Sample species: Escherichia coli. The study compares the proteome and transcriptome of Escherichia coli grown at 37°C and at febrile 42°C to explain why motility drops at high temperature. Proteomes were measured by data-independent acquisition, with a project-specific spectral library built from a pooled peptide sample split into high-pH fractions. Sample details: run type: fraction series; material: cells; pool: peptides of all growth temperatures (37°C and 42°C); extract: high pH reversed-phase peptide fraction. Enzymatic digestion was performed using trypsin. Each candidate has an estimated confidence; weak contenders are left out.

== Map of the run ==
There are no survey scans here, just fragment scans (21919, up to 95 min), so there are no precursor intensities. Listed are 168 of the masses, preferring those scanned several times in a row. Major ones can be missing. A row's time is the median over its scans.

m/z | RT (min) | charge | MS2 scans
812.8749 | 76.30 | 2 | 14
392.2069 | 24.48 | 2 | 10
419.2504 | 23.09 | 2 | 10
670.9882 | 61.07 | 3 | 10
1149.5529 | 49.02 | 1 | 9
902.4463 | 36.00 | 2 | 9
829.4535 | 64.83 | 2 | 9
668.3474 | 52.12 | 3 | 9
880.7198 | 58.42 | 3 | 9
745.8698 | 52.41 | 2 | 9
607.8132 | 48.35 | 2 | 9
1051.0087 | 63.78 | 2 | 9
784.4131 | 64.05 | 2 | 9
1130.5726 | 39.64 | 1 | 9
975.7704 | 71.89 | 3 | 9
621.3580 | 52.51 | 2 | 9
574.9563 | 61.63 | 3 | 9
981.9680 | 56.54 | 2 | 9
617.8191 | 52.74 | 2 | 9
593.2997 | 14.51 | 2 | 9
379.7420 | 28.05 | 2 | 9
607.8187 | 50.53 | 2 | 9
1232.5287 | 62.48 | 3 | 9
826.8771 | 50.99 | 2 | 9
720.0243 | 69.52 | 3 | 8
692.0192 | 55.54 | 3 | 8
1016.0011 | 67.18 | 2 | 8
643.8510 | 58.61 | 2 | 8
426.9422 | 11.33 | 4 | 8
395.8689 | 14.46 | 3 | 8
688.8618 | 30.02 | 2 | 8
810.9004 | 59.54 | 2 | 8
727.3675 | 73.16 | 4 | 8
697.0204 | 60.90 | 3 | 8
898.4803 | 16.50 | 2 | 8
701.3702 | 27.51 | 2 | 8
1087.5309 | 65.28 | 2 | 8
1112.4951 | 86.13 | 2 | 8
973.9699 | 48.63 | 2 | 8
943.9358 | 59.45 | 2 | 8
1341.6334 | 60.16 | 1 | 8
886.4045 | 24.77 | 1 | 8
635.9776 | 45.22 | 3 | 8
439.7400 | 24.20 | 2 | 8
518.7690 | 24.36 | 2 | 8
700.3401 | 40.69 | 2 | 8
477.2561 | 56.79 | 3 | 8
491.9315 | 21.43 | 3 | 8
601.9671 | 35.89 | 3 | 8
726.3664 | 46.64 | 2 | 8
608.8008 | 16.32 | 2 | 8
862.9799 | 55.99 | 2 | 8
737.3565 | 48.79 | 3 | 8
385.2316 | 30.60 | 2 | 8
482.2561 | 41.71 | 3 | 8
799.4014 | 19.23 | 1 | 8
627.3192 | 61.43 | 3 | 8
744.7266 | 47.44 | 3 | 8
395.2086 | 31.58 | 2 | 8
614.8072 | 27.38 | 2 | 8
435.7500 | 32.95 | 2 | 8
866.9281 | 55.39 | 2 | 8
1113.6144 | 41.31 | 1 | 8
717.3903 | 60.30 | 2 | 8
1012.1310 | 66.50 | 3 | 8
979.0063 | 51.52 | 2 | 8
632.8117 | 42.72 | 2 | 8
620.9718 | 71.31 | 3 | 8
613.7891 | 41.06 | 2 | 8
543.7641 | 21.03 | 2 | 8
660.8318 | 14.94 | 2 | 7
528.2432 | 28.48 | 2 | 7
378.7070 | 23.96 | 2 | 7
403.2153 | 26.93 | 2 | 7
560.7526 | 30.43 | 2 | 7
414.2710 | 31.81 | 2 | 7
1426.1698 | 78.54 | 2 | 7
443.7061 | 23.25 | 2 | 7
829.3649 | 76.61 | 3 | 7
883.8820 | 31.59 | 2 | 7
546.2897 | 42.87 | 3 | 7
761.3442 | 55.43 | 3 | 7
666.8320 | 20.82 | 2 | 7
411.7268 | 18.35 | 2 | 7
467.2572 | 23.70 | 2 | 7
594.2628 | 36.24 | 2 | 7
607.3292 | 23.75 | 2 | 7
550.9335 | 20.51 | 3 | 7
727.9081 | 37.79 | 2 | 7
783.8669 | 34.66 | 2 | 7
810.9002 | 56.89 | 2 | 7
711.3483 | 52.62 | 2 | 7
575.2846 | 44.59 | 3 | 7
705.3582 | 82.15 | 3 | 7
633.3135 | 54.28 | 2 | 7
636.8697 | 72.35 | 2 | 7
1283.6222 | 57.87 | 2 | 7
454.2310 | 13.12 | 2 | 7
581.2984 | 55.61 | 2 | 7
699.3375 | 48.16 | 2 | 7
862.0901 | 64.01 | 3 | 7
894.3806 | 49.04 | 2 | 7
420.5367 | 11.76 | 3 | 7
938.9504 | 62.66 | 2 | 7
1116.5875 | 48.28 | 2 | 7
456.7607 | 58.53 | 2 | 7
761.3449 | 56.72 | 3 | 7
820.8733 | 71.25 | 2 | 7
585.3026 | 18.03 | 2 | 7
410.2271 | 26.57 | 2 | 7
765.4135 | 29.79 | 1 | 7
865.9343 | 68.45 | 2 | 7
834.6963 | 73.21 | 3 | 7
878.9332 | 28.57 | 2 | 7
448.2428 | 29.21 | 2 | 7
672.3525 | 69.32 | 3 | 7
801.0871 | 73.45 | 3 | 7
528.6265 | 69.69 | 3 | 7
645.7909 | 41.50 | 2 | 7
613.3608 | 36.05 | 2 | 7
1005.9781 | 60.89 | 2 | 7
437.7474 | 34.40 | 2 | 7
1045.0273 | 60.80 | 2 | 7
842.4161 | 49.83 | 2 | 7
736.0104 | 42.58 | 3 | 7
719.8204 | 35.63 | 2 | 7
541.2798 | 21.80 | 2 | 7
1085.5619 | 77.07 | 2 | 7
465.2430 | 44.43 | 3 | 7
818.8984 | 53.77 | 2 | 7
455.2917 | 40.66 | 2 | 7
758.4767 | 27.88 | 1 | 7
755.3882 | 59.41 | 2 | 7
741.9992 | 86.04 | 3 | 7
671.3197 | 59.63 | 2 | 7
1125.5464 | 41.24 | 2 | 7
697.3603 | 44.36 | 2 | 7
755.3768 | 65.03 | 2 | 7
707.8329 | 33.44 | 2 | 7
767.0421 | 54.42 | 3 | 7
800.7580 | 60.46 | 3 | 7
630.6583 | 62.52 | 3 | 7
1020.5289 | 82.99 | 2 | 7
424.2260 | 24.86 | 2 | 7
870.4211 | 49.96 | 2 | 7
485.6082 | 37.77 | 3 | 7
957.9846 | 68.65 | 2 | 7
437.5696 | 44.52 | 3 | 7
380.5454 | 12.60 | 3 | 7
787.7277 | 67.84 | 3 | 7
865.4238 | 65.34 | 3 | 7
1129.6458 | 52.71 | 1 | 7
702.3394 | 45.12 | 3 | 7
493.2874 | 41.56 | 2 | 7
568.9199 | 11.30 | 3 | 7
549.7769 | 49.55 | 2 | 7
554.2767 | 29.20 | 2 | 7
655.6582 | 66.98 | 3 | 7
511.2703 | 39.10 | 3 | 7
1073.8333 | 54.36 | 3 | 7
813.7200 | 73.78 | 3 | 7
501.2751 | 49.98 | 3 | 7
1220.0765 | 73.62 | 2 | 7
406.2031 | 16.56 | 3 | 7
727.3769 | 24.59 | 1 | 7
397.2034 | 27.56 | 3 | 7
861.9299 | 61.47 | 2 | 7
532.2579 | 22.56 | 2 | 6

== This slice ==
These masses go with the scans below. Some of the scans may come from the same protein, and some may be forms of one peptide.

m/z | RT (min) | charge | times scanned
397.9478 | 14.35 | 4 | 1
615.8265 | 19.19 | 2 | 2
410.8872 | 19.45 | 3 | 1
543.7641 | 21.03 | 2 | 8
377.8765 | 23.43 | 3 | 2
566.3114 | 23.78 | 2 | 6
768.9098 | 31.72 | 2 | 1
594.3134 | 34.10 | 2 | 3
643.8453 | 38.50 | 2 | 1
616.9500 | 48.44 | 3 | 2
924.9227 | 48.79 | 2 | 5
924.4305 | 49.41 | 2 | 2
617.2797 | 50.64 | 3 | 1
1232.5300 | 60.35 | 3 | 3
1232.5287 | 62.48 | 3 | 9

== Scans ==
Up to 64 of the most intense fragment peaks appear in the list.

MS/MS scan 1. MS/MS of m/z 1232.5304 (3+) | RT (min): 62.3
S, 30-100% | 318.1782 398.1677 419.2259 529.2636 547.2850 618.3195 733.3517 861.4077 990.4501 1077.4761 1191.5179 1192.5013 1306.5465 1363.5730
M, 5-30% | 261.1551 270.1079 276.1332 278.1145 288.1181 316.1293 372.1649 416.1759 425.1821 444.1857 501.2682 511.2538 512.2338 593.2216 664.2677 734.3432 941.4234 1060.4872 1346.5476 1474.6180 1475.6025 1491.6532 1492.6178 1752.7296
Call: GETQINSDLTGYGQWEYNFQGNN[+0.9840]SEGADAQTGNK at M+1
How sure: favoured, 65%
Next best: GETQIN[+0.9840]SDLTGYGQWEYNFQGNN[+0.9840]SEGADAQTGNK (outside chance, 10%); GETQIN[+0.9840]SDLTGYGQWEYNFQGN[+0.9840]NSEGADAQTGNK (outside chance, 10%); another sequence or form (outside chance, 15%)
Protein: Outer membrane porin F (ompF, P02931)
Annotation, assuming the first:
  261.1551 y2
  270.1079 b3-H2O
  276.1332 int(FQ)
  278.1145 int(YN)
  288.1181 b3
  316.1293 int(WE)
  318.1782 y3
  372.1649 int(GQW)
  398.1677 b4-H2O
  416.1759 b4
  419.2259 y4
  425.1821 int(YNF)
  444.1857 int(QWE)
  501.2682 a5
  511.2538 b5-H2O
  512.2338 b5-NH3
  529.2636 b5
  547.2850 y5
  618.3195 y6
  733.3517 y7
  861.4077 y9
  941.4234 b9-NH3
  990.4501 y10
  1077.4761 y11
  1192.5013 y12
  1306.5465 y13
  1346.5476 y14-NH3
  1363.5730 y14
  1474.6180 y15-NH3
  1491.6532 y15
  1752.7296 y17

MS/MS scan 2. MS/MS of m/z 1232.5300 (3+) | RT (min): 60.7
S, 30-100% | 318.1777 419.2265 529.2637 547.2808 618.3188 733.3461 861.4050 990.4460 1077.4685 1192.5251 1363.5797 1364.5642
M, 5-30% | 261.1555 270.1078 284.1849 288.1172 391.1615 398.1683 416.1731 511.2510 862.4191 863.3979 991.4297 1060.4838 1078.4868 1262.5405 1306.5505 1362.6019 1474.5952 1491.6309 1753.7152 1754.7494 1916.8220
Call: GETQINSDLTGYGQWEYNFQGNN[+0.9840]SEGADAQTGNK at M+1
How sure: uncertain, 60%
Next best: GETQIN[+0.9840]SDLTGYGQWEYNFQGNN[+0.9840]SEGADAQTGNK (outside chance, 10%); GETQINSDLTGYGQWEYN[+0.9840]FQGNN[+0.9840]SEGADAQTGNK (outside chance, 10%); another sequence or form (outside chance, 20%)
Protein: Outer membrane porin F (ompF, P02931), if the peptide is right
Annotation, assuming the first:
  261.1555 y2
  270.1078 b3-H2O
  288.1172 b3
  318.1777 y3
  398.1683 b4-H2O
  416.1731 b4
  419.2265 y4
  511.2510 b5-H2O
  529.2637 b5
  547.2808 y5
  618.3188 y6
  733.3461 y7
  861.4050 y9
  990.4460 y10
  1077.4685 y11
  1192.5251 y12
  1262.5405 b12-NH3
  1306.5505 y13
  1363.5797 y14
  1474.5952 y15-NH3
  1491.6309 y15
  1754.7494 y32++

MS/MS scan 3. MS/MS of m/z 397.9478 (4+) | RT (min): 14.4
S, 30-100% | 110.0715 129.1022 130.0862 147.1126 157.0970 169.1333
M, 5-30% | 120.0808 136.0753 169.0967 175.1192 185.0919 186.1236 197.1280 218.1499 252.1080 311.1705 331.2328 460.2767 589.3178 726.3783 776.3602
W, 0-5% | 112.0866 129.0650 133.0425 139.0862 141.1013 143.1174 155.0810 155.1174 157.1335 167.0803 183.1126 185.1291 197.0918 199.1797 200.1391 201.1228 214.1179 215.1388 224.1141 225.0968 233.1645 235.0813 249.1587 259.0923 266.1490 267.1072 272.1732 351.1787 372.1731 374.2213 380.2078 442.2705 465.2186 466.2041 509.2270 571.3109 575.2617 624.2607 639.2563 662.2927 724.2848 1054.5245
Call: SPVNHNVDHEEIAK
How sure: secure, 99%
Protein: Ubiquinone biosynthesis O-methyltransferase (ubiG, P17993)
Annotation:
  110.0715 imm(H)
  129.1022 y1-H2O
  130.0862 y1-NH3
  147.1126 y1
  157.0970 a2
  157.1335 int(IA-CO)
  167.0803 b2-H2O
  169.1333 int(PV-CO)
  185.0919 b2
  185.1291 int(IA)
  186.1236 int(VN-CO)
  197.1280 int(PV)
  200.1391 y2-H2O
  201.1228 y2-NH3
  214.1179 int(VN)
  218.1499 y2
  224.1141 int(NH-CO)
  252.1080 int(NH)
  259.0923 int(EE)
  266.1490 b3-H2O
  267.1072 int(HE)
  311.1705 int(PVN)
  331.2328 y3
  351.1787 int(VNH)
  442.2705 y4-H2O
  460.2767 y4
  465.2186 int(VNHN)
  466.2041 int(HNVD)
  571.3109 y5-H2O
  589.3178 y5
  726.3783 y6
  1054.5245 y9

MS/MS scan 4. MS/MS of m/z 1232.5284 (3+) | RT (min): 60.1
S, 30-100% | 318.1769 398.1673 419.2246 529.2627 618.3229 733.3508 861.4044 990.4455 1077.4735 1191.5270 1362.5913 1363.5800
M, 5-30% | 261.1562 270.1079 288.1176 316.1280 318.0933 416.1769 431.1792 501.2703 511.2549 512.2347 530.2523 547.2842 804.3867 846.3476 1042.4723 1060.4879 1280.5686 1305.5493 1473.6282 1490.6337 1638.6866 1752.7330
Call: GETQIN[+0.9840]SDLTGYGQWEYN[+0.9840]FQGNNSEGADAQTGNK
How sure: uncertain, 55%
Next best: GETQIN[+0.9840]SDLTGYGQWEYNFQGNNSEGADAQTGNK at M+1 (outside chance, 35%)
Either deamidation, or the instrument picked a heavier isotope.
Protein: Outer membrane porin F (ompF, P02931)
Annotation, assuming the first:
  261.1562 y2
  270.1079 b3-H2O
  288.1176 b3
  316.1280 int(WE)
  318.0933 int(N[+0.9840]SD)
  318.1769 y3
  398.1673 b4-H2O
  416.1769 b4
  419.2246 y4
  431.1792 int(IN[+0.9840]SD)
  501.2703 a5
  511.2549 b5-H2O
  512.2347 b5-NH3
  529.2627 b5
  530.2523 y5-NH3
  547.2842 y5
  618.3229 y6
  733.3508 y7
  804.3867 y8
  846.3476 b8
  861.4044 y9
  990.4455 y10
  1042.4723 b10-H2O
  1060.4879 b10
  1077.4735 y11
  1191.5270 y12
  1280.5686 b12
  1305.5493 y13
  1362.5913 y14
  1473.6282 y15-NH3
  1490.6337 y15
  1752.7330 y17

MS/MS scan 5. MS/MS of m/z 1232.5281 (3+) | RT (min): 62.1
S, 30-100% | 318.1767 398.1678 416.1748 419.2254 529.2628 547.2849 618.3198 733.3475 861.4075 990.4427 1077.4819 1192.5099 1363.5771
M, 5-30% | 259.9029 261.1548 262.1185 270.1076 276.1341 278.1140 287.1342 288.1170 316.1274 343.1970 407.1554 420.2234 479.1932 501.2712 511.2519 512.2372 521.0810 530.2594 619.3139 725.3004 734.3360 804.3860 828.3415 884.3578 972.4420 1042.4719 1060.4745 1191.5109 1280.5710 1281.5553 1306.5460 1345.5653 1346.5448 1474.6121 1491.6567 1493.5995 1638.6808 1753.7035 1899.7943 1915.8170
Call: GETQIN[+0.9840]SDLTGYGQWEYNFQGNN[+0.9840]SEGADAQTGNK
How sure: probable, 85%
Next best: GETQIN[+0.9840]SDLTGYGQWEYNFQGN[+0.9840]NSEGADAQTGNK (outside chance, 5%)
The peaks do not settle the modification site.
Protein: Outer membrane porin F (ompF, P02931)
Annotation, assuming the first:
  261.1548 y2
  262.1185 int(NF)
  270.1076 b3-H2O
  276.1341 int(FQ)
  278.1140 int(YN)
  287.1342 int(QTG)
  288.1170 b3
  316.1274 int(WE)
  318.1767 y3
  343.1970 int(TQI)
  398.1678 b4-H2O
  407.1554 int(EYN)
  416.1748 b4
  419.2254 y4
  479.1932 int(WEY)
  501.2712 a5
  511.2519 b5-H2O
  512.2372 b5-NH3
  529.2628 b5
  530.2594 y5-NH3
  547.2849 y5
  618.3198 y6
  733.3475 y7
  804.3860 y8
  828.3415 b8-H2O
  861.4075 y9
  972.4420 y10-H2O
  990.4427 y10
  1042.4719 b10-H2O
  1060.4745 b10
  1077.4819 y11
  1192.5099 y12
  1280.5710 b12
  1306.5460 y13
  1345.5653 y14-H2O
  1346.5448 y14-NH3
  1363.5771 y14
  1474.6121 y15-NH3
  1491.6567 y15
  1638.6808 y16
  1915.8170 y18

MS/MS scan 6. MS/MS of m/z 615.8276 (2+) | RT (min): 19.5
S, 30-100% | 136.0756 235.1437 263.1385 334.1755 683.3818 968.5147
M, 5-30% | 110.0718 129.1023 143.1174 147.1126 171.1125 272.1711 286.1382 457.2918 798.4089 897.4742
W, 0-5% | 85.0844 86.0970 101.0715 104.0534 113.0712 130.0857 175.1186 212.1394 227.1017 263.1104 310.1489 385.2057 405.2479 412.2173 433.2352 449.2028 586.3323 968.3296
Call: YVAVDPEGKPR
How sure: secure, 99%
Protein: Acyl-CoA thioester hydrolase YciA (yciA, P0A8Z0)
Annotation:
  136.0756 imm(Y)
  143.1174 int(VA-CO)
  171.1125 int(VA)
  175.1186 y1
  227.1017 int(PE)
  235.1437 a2
  263.1385 b2
  272.1711 y2
  286.1382 int(AVD)
  334.1755 b3
  385.2057 int(VAVD)
  412.2173 int(PEGK)
  457.2918 y4
  586.3323 y5
  683.3818 y6
  798.4089 y7
  897.4742 y8
  968.5147 y9

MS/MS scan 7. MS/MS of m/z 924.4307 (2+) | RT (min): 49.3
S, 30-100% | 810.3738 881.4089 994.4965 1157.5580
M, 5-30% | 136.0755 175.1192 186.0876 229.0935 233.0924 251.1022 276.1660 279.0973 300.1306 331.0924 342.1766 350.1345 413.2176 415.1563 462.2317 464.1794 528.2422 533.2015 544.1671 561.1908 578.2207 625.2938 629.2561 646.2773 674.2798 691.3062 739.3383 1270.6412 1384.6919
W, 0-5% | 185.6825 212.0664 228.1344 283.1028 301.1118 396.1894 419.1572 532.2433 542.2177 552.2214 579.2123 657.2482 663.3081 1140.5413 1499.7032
Call: YDANNIYLAANYGETR
How sure: secure, 99%
Protein: Outer membrane porin F (ompF, P02931)
Annotation:
  136.0755 imm(Y)
  175.1192 y1
  186.0876 int(AN)
  228.1344 int(NI)
  229.0935 int(NN)
  251.1022 a2
  276.1660 y2
  279.0973 b2
  300.1306 int(ANN)
  301.1118 int(DAN)
  342.1766 int(NNI)
  350.1345 b3
  413.2176 int(ANNI)
  415.1563 int(DANN)
  462.2317 y4
  464.1794 b4
  561.1908 b5-NH3
  578.2207 b5
  625.2938 y5
  663.3081 a6
  674.2798 b6-NH3
  691.3062 b6
  739.3383 y6
  810.3738 y7
  881.4089 y8
  994.4965 y9
  1140.5413 y10-NH3
  1157.5580 y10
  1270.6412 y11
  1384.6919 y12

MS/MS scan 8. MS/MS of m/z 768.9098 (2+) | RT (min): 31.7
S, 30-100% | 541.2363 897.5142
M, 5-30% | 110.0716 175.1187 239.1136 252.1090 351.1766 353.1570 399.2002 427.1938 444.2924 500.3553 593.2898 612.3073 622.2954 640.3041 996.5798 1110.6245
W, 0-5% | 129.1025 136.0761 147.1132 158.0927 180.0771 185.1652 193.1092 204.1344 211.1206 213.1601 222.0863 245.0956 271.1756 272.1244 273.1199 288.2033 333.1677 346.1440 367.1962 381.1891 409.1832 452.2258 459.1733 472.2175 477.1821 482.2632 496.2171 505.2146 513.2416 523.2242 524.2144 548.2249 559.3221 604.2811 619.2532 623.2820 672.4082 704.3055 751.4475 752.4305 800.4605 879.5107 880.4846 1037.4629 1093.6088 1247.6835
Call: STTHNVPQGDLVLR
How sure: secure, 99%
Protein: Acyl-CoA thioester hydrolase YciA (yciA, P0A8Z0)
Annotation:
  110.0716 imm(H)
  158.0927 y1-NH3
  175.1187 y1
  185.1652 int(LV-CO)
  211.1206 int(TH-CO)
  213.1601 int(LV)
  239.1136 int(TH)
  252.1090 int(HN)
  271.1756 y2-NH3
  272.1244 b3-H2O
  288.2033 y2
  351.1766 int(HNV)
  353.1570 int(THN)
  399.2002 a4
  409.1832 b4-H2O
  427.1938 b4
  452.2258 int(THNV)
  500.3553 y4
  513.2416 a5
  523.2242 b5-H2O
  524.2144 b5-NH3
  541.2363 b5
  612.3073 a6
  622.2954 b6-H2O
  623.2820 b6-NH3
  640.3041 b6
  672.4082 y6
  800.4605 y7
  879.5107 y8-H2O
  880.4846 y8-NH3
  897.5142 y8
  996.5798 y9
  1037.4629 b10
  1093.6088 y10-NH3
  1110.6245 y10
  1247.6835 y11

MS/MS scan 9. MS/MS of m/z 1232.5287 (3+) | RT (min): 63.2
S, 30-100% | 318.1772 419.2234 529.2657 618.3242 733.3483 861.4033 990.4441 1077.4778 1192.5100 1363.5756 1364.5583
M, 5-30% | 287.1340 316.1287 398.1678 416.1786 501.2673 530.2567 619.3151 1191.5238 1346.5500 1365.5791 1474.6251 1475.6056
Call: GETQINSDLTGYGQWEYNFQGNN[+0.9840]SEGADAQTGNK at M+1
How sure: outside chance, 25%
Next best: GETQIN[+0.9840]SDLTGYGQWEYNFQGNN[+0.9840]SEGADAQTGNK (outside chance, 25%); GETQINSDLTGYGQWEYN[+0.9840]FQGNN[+0.9840]SEGADAQTGNK (outside chance, 10%); GETQINSDLTGYGQWEYNFQGN[+0.9840]NSEGADAQTGNK at M+1 (outside chance, 10%); another sequence or form (outside chance, 30%)
Protein: Outer membrane porin F (ompF, P02931), if the peptide is right
Annotation, assuming the first:
  287.1340 int(QTG)
  316.1287 int(WE)
  318.1772 y3
  398.1678 b4-H2O
  416.1786 b4
  419.2234 y4
  501.2673 a5
  529.2657 b5
  530.2567 y5-NH3
  618.3242 y6
  733.3483 y7
  861.4033 y9
  990.4441 y10
  1077.4778 y11
  1192.5100 y12
  1346.5500 y14-NH3
  1363.5756 y14
  1474.6251 y15-NH3

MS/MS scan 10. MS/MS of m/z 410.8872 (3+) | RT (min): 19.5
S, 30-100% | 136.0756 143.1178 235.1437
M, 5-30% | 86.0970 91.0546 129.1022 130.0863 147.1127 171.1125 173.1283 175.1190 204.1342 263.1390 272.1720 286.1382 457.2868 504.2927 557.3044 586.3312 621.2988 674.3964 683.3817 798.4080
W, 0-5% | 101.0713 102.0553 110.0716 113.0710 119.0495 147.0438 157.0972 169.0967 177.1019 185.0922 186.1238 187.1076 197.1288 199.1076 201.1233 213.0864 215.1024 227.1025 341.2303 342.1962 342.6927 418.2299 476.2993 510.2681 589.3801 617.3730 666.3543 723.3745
Same neutral mass as scan 6, in a different charge state and at about the same time. Shared peaks include scan 6's b2, y1, y2, y4, y5, y6 and y7.
Call: YVAVDPEGKPR
How sure: secure, 99%
Protein: Acyl-CoA thioester hydrolase YciA (yciA, P0A8Z0)
Annotation:
  102.0553 imm(E)
  136.0756 imm(Y)
  143.1178 int(VA-CO)
  171.1125 int(VA)
  175.1190 y1
  185.0922 int(DP-CO)
  186.1238 int(GK)
  187.1076 int(VD-CO)
  199.1076 int(PE-CO)
  213.0864 int(DP)
  215.1024 int(VD)
  227.1025 int(PE)
  235.1437 a2
  263.1390 b2
  272.1720 y2
  286.1382 int(AVD)
  342.1962 y6++
  457.2868 y4
  586.3312 y5
  666.3543 y6-NH3
  683.3817 y6
  798.4080 y7

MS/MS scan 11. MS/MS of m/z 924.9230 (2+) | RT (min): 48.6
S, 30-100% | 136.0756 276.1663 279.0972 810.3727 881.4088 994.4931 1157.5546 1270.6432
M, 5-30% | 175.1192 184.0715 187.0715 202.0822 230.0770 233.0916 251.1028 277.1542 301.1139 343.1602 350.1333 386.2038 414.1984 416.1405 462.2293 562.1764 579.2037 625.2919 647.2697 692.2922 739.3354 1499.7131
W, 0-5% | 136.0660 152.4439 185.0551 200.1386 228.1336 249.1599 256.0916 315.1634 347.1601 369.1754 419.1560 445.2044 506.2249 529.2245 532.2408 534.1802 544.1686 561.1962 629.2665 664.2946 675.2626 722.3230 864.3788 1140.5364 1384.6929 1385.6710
Compared with scan 7, this peptide measures about 0.98 Da heavier. Recurring here: that scan's y4, y5, y6, y7, y8, y9, y10 and y11. Moved by the same mass: that scan's b5 to 579.2037, b6 to 692.2922, y12 to 1385.6710.
Call: YDANN[+0.9840]IYLAANYGETR
How sure: favoured, 70%
Next best: YDAN[+0.9840]NIYLAANYGETR (outside chance, 25%)
The peaks do not settle the modification site.
Protein: Outer membrane porin F (ompF, P02931)
Annotation, assuming the first:
  136.0756 imm(Y)
  175.1192 y1
  187.0715 int(DA)
  202.0822 int(NN[+0.9840]-CO)
  230.0770 int(NN[+0.9840])
  249.1599 int(IY-CO)
  251.1028 a2
  276.1663 y2
  277.1542 int(IY)
  279.0972 b2
  301.1139 int(DAN)
  343.1602 int(NN[+0.9840]I)
  350.1333 b3
  414.1984 int(ANN[+0.9840]I)
  416.1405 int(DANN[+0.9840])
  445.2044 y4-NH3
  462.2293 y4
  506.2249 int(NN[+0.9840]IY)
  561.1962 b5-H2O
  562.1764 b5-NH3
  579.2037 b5
  625.2919 y5
  664.2946 a6
  675.2626 b6-NH3
  692.2922 b6
  739.3354 y6
  810.3727 y7
  864.3788 y8-NH3
  881.4088 y8
  994.4931 y9
  1140.5364 y10-NH3
  1157.5546 y10
  1270.6432 y11
  1385.6710 y12
  1499.7131 y13

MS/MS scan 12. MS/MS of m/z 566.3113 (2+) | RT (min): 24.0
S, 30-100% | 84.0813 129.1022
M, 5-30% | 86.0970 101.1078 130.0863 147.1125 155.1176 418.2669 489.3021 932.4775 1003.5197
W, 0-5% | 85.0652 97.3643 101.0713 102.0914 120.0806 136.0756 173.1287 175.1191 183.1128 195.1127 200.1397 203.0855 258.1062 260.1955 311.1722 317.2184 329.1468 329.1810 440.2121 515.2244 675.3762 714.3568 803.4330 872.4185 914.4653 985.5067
Call: KAEQWATGLK
How sure: secure, 99%
Protein: Outer membrane porin F (ompF, P02931)
Annotation:
  84.0813 imm(K-NH3)
  86.0970 imm(L/I)
  101.0713 imm(Q)
  101.1078 a1
  129.1022 y1-H2O
  130.0863 y1-NH3
  147.1125 y1
  183.1128 b2-NH3
  200.1397 b2
  258.1062 int(EQ)
  260.1955 y2
  311.1722 b3-H2O
  317.2184 y3
  329.1468 int(AEQ)
  329.1810 b3
  418.2669 y4
  440.2121 b4-NH3
  489.3021 y5
  515.2244 int(AEQW)
  675.3762 y6
  714.3568 b6
  803.4330 y7
  872.4185 b8
  914.4653 y8-H2O
  932.4775 y8
  985.5067 b9
  1003.5197 y9

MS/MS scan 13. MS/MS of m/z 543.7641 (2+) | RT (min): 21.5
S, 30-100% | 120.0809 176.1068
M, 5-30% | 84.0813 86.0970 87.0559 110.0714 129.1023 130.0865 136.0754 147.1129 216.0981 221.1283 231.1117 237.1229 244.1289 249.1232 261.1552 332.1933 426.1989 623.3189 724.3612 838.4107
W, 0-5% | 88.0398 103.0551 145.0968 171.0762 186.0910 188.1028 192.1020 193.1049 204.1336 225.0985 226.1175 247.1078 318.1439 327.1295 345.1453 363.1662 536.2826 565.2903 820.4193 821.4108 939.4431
Call: FTNTSGFANK
How sure: secure, 99%
Protein: Outer membrane porin F (ompF, P02931)
Annotation:
  84.0813 imm(K-NH3)
  87.0559 imm(N)
  120.0809 imm(F)
  129.1023 y1-H2O
  130.0865 y1-NH3
  147.1129 y1
  188.1028 int(TN-CO)
  216.0981 int(TN)
  221.1283 a2
  231.1117 b2-H2O
  244.1289 y2-NH3
  249.1232 b2
  261.1552 y2
  332.1933 y3
  363.1662 b3
  536.2826 y5
  623.3189 y6
  724.3612 y7
  838.4107 y8
  939.4431 y9

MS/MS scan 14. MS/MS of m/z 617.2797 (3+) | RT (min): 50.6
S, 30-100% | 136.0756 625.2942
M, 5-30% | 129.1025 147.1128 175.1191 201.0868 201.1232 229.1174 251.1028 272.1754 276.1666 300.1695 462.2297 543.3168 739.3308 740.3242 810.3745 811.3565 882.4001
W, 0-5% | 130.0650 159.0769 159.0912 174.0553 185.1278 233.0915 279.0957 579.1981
Relative to scan 7, this peptide measures about 1.97 Da heavier. Recurring here: scan 7's b2, y1, y2, y4 and y5.
Call: YDANN[+0.9840]IYLAAN[+0.9840]YGETR
How sure: uncertain, 60%
Next best: YDAN[+0.9840]NIYLAAN[+0.9840]YGETR (uncertain, 40%)
The peaks do not settle the modification site.
Protein: Outer membrane porin F (ompF, P02931)
Annotation, assuming the first:
  136.0756 imm(Y)
  175.1191 y1
  185.1278 int(LA)
  201.1232 int(N[+0.9840]I-CO)
  229.1174 int(N[+0.9840]I)
  251.1028 a2
  276.1666 y2
  279.0957 b2
  462.2297 y4
  579.1981 b5
  625.2942 y5
  740.3242 y6
  811.3565 y7
  882.4001 y8

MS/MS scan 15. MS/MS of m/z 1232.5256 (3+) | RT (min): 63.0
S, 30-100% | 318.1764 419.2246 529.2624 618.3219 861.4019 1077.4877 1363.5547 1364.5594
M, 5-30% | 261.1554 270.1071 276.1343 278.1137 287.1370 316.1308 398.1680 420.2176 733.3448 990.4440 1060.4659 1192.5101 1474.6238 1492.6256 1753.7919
The same precursor as scan 5. A modification may sit on another residue here, which would move the fragments between the two sites. Shared peaks include scan 5's y3, y4, y6, y7, y9, y10, y11 and y12.
Call: GETQINSDLTGYGQWEYNFQGN[+0.9840]N[+0.9840]SEGADAQTGNK
How sure: favoured, 65%
Next best: GETQIN[+0.9840]SDLTGYGQWEYNFQGNN[+0.9840]SEGADAQTGNK (outside chance, 10%); GETQINSDLTGYGQWEYN[+0.9840]FQGNN[+0.9840]SEGADAQTGNK (outside chance, 5%); another sequence or form (outside chance, 20%)
The peaks do not settle the modification site.
Protein: Outer membrane porin F (ompF, P02931), if the peptide is right
Annotation, assuming the first:
  261.1554 y2
  270.1071 b3-H2O
  276.1343 int(FQ)
  278.1137 int(YN)
  287.1370 int(QTG)
  316.1308 int(WE)
  318.1764 y3
  398.1680 b4-H2O
  419.2246 y4
  529.2624 b5
  618.3219 y6
  733.3448 y7
  861.4019 y9
  990.4440 y10
  1060.4659 y11-NH3
  1077.4877 y11
  1192.5101 y12
  1364.5594 y14
  1474.6238 y15-H2O
  1492.6256 y15

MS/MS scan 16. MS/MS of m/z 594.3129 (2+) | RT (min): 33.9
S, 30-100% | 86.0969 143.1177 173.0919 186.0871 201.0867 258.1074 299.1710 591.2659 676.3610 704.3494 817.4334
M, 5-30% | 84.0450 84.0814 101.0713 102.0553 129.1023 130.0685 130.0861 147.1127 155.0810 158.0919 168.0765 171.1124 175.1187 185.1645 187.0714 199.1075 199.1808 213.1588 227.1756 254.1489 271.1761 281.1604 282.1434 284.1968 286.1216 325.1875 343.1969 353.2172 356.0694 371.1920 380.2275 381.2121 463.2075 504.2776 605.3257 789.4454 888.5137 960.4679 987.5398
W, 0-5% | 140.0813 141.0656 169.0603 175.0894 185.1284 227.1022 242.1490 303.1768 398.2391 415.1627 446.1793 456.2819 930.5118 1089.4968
Call: AEGILLQC[+57.0215]QR
How sure: secure, 99%
Protein: Uncharacterized protein YnjH (ynjH, P76227)
Annotation:
  84.0450 imm(E-H2O)
  86.0969 imm(L/I)
  101.0713 imm(Q)
  102.0553 imm(E)
  143.1177 int(GI-CO)
  158.0919 y1-NH3
  169.0603 int(EG-H2O)
  171.1124 int(GI)
  173.0919 a2
  175.1187 y1
  187.0714 int(EG)
  199.1808 int(IL-CO)
  201.0867 b2
  227.1756 int(IL)
  242.1490 int(LQ)
  258.1074 b3
  284.1968 int(GIL)
  303.1768 y2
  343.1969 a4
  371.1920 b4
  446.1793 y3-NH3
  463.2075 y3
  591.2659 y4
  704.3494 y5
  817.4334 y6
  930.5118 y7
  987.5398 y8
Another precursor seems to contribute: QGIVLATGGGSVK, charge 2, m/z 593.84; its peaks: y1 147.1127, b2 186.0871, b3 299.1710, b4 398.2391, y6 504.2776, y7 605.3257, y8 676.3610, y9 789.4454, y10 888.5137

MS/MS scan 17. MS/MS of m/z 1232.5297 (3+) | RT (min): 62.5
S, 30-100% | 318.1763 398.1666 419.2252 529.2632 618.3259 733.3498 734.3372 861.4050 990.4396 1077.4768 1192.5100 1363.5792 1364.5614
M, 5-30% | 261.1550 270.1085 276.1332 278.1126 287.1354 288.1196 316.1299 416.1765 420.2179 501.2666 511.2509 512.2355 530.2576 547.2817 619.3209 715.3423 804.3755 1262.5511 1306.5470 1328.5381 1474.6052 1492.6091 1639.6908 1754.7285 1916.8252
Call: GETQINSDLTGYGQWEYNFQGNN[+0.9840]SEGADAQTGNK at M+1
How sure: outside chance, 25%
Next best: GETQIN[+0.9840]SDLTGYGQWEYNFQGNN[+0.9840]SEGADAQTGNK (outside chance, 20%); GETQINSDLTGYGQWEYNFQGN[+0.9840]N[+0.9840]SEGADAQTGNK (outside chance, 15%); GETQINSDLTGYGQWEYNFQ[+0.9840]GNN[+0.9840]SEGADAQTGNK (outside chance, 15%); another sequence or form (outside chance, 25%)
Protein: Outer membrane porin F (ompF, P02931), if the peptide is right
Annotation, assuming the first:
  261.1550 y2
  270.1085 b3-H2O
  276.1332 int(FQ)
  278.1126 int(YN)
  287.1354 int(QTG)
  288.1196 b3
  316.1299 int(WE)
  318.1763 y3
  398.1666 b4-H2O
  416.1765 b4
  419.2252 y4
  501.2666 a5
  511.2509 b5-H2O
  512.2355 b5-NH3
  529.2632 b5
  530.2576 y5-NH3
  547.2817 y5
  618.3259 y6
  715.3423 y7-H2O
  733.3498 y7
  804.3755 y8
  861.4050 y9
  990.4396 y10
  1077.4768 y11
  1192.5100 y12
  1262.5511 b12-NH3
  1306.5470 y13
  1363.5792 y14
  1474.6052 y15-NH3
  1754.7285 y32++

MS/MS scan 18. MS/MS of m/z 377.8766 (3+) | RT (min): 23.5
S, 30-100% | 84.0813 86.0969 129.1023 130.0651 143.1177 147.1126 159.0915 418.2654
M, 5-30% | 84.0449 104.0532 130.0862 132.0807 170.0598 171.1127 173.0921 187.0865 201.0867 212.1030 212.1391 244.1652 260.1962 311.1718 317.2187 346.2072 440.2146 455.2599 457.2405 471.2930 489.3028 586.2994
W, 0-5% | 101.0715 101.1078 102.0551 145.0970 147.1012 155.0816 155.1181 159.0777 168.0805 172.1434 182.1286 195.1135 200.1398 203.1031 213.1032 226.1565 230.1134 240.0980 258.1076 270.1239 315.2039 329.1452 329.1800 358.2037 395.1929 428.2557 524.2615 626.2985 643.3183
Same neutral mass as scan 12, in a different charge state. Recurring here: scan 12's b2, b3, y1, y2, y3, y4 and y5.
Call: KAEQWATGLK
How sure: secure, 99%
Protein: Outer membrane porin F (ompF, P02931)
Annotation:
  84.0449 imm(E-H2O)
  84.0813 imm(K-NH3)
  86.0969 imm(L/I)
  101.0715 imm(Q)
  101.1078 a1
  102.0551 imm(E)
  129.1023 y1-H2O
  130.0862 y1-NH3
  143.1177 int(GL-CO)
  145.0970 int(AT-CO)
  147.1126 y1
  155.0816 int(AT-H2O)
  159.0777 int(TG)
  159.0915 imm(W)
  171.1127 int(GL)
  172.1434 a2
  173.0921 int(AT)
  182.1286 b2-H2O
  200.1398 b2
  201.0867 int(AE)
  212.1030 int(ATG-H2O)
  230.1134 int(ATG)
  240.0980 int(EQ-H2O)
  258.1076 int(EQ)
  260.1962 y2
  311.1718 b3-H2O
  317.2187 y3
  329.1452 int(AEQ)
  329.1800 b3
  418.2654 y4
  440.2146 b4-NH3
  457.2405 b4
  471.2930 y5-H2O
  489.3028 y5
  626.2985 b5-NH3
  643.3183 b5

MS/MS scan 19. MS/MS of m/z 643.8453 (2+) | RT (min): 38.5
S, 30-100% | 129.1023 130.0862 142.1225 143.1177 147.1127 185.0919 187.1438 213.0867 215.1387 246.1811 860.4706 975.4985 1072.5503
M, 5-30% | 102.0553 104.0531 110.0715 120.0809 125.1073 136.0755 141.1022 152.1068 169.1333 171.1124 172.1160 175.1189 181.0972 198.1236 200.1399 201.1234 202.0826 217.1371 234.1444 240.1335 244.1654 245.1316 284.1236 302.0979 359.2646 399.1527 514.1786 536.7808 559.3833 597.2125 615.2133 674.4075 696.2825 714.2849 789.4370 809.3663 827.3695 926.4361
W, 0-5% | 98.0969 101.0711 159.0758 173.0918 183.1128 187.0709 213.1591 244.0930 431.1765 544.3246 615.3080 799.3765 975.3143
Call: LTPDADDTVLVK
How sure: secure, 99%
Protein: Enterobactin synthase component B (entB, P0ADI5)
Annotation:
  129.1023 y1-H2O
  130.0862 y1-NH3
  147.1127 y1
  159.0758 int(DA-CO)
  183.1128 int(TV-H2O)
  185.0919 int(PD-CO)
  187.0709 int(DA)
  187.1438 a2
  201.1234 int(TV)
  213.0867 int(PD)
  213.1591 int(VL)
  215.1387 b2
  246.1811 y2
  284.1236 int(PDA)
  302.0979 int(DAD)
  359.2646 y3
  399.1527 int(PDAD)
  431.1765 int(DDTV)
  514.1786 int(PDADD)
  536.7808 y10++
  559.3833 y5
  674.4075 y6
  789.4370 y7
  860.4706 y8
  975.4985 y9
  1072.5503 y10

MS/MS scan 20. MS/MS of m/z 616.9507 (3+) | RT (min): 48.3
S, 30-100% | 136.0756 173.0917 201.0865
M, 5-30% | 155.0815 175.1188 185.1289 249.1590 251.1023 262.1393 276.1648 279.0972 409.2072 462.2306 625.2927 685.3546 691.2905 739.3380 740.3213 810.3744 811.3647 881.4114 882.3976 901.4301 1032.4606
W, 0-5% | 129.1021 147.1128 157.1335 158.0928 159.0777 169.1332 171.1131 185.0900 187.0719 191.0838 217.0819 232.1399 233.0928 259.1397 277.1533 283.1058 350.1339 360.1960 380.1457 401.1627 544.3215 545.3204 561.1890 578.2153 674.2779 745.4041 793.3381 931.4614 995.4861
Relative to scan 7, the neutral mass is about 0.98 Da heavier. The peaks in common include scan 7's b2, b3, b5, y1, y2, y4 and y5. Shifted by that mass: scan 7's y6 to 740.3213, y7 to 811.3647, y8 to 882.3976, y9 to 995.4861.
Call: YDANNIYLAAN[+0.9840]YGETR
How sure: probable, 85%
Next best: another sequence or form (outside chance, 15%)
Protein: Outer membrane porin F (ompF, P02931)
Annotation:
  136.0756 imm(Y)
  157.1335 int(LA-CO)
  158.0928 y1-NH3
  159.0777 int(DA-CO)
  175.1188 y1
  185.1289 int(LA)
  187.0719 int(DA)
  249.1590 int(IY-CO)
  251.1023 a2
  259.1397 y2-NH3
  276.1648 y2
  277.1533 int(IY)
  279.0972 b2
  350.1339 b3
  462.2306 y4
  561.1890 b5-NH3
  578.2153 b5
  625.2927 y5
  674.2779 b6-NH3
  740.3213 y6
  793.3381 y7-H2O
  811.3647 y7
  882.3976 y8
  995.4861 y9

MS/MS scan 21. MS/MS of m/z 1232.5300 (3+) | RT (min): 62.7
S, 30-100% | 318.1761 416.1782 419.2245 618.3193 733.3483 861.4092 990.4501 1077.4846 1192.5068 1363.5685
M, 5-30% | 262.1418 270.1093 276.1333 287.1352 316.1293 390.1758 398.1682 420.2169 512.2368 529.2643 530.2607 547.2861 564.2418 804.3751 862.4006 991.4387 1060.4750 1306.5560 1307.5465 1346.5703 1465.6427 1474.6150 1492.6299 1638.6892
The same precursor as scan 5. Shared peaks include that scan's y8, y9, y10, y11, y12, y13, y14 and y16.
Call: GETQIN[+0.9840]SDLTGYGQWEYNFQGNN[+0.9840]SEGADAQTGNK
How sure: probable, 85%
Next best: GETQINSDLTGYGQWEYNFQGNN[+0.9840]SEGADAQTGNK at M+1 (outside chance, 5%)
Protein: Outer membrane porin F (ompF, P02931)
Annotation, assuming the first:
  270.1093 b3-H2O
  276.1333 int(FQ)
  287.1352 int(QTG)
  316.1293 int(WE)
  318.1761 y3
  390.1758 int(NFQ)
  398.1682 b4-H2O
  416.1782 b4
  419.2245 y4
  512.2368 b5-NH3
  529.2643 b5
  530.2607 y5-NH3
  547.2861 y5
  618.3193 y6
  733.3483 y7
  804.3751 y8
  861.4092 y9
  990.4501 y10
  1060.4750 b10
  1077.4846 y11
  1192.5068 y12
  1306.5560 y13
  1363.5685 y14
  1465.6427 b14
  1474.6150 y15-NH3
  1638.6892 y16

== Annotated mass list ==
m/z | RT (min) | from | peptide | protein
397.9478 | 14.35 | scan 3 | SPVNHNVDHEEIAK | ubiG
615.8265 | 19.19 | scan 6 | YVAVDPEGKPR | yciA
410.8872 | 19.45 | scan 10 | YVAVDPEGKPR | yciA
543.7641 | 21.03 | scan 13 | FTNTSGFANK | ompF
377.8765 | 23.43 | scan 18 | KAEQWATGLK | ompF
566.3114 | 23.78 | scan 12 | KAEQWATGLK | ompF
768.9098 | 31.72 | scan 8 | STTHNVPQGDLVLR | yciA
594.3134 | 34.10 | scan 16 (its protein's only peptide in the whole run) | AEGILLQC[+57.0215]QR | ynjH (rests on one peptide)
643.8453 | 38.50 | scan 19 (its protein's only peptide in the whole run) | LTPDADDTVLVK | entB (rests on one peptide)
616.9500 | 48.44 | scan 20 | YDANNIYLAAN[+0.9840]YGETR | ompF
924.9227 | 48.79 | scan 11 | YDANN[+0.9840]IYLAANYGETR (site uncertain) | ompF
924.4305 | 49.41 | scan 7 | YDANNIYLAANYGETR | ompF
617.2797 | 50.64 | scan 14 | YDANN[+0.9840]IYLAAN[+0.9840]YGETR (site uncertain) | ompF
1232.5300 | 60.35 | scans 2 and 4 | GETQINSDLTGYGQWEYNFQGNN[+0.9840]SEGADAQTGNK at M+1 (uncertain) | ompF, if the peptide is right
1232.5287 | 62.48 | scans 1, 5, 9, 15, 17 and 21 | GETQIN[+0.9840]SDLTGYGQWEYNFQGNN[+0.9840]SEGADAQTGNK (site uncertain) | ompF

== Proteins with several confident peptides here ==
- Scans 1, 4, 5, 7, 11, 12, 13, 14, 18, 20 and 21: 4 peptides of Outer membrane porin F (ompF, P02931). These scans cover residues 69-102, 232-257 and 266-275 of its 362 residues. Scans 2, 9, 15 and 17 may belong here too.
- Scans 6, 8 and 10: 2 peptides of Acyl-CoA thioester hydrolase YciA (yciA, P0A8Z0). These scans cover residues 2-15 and 117-127 of its 132 residues.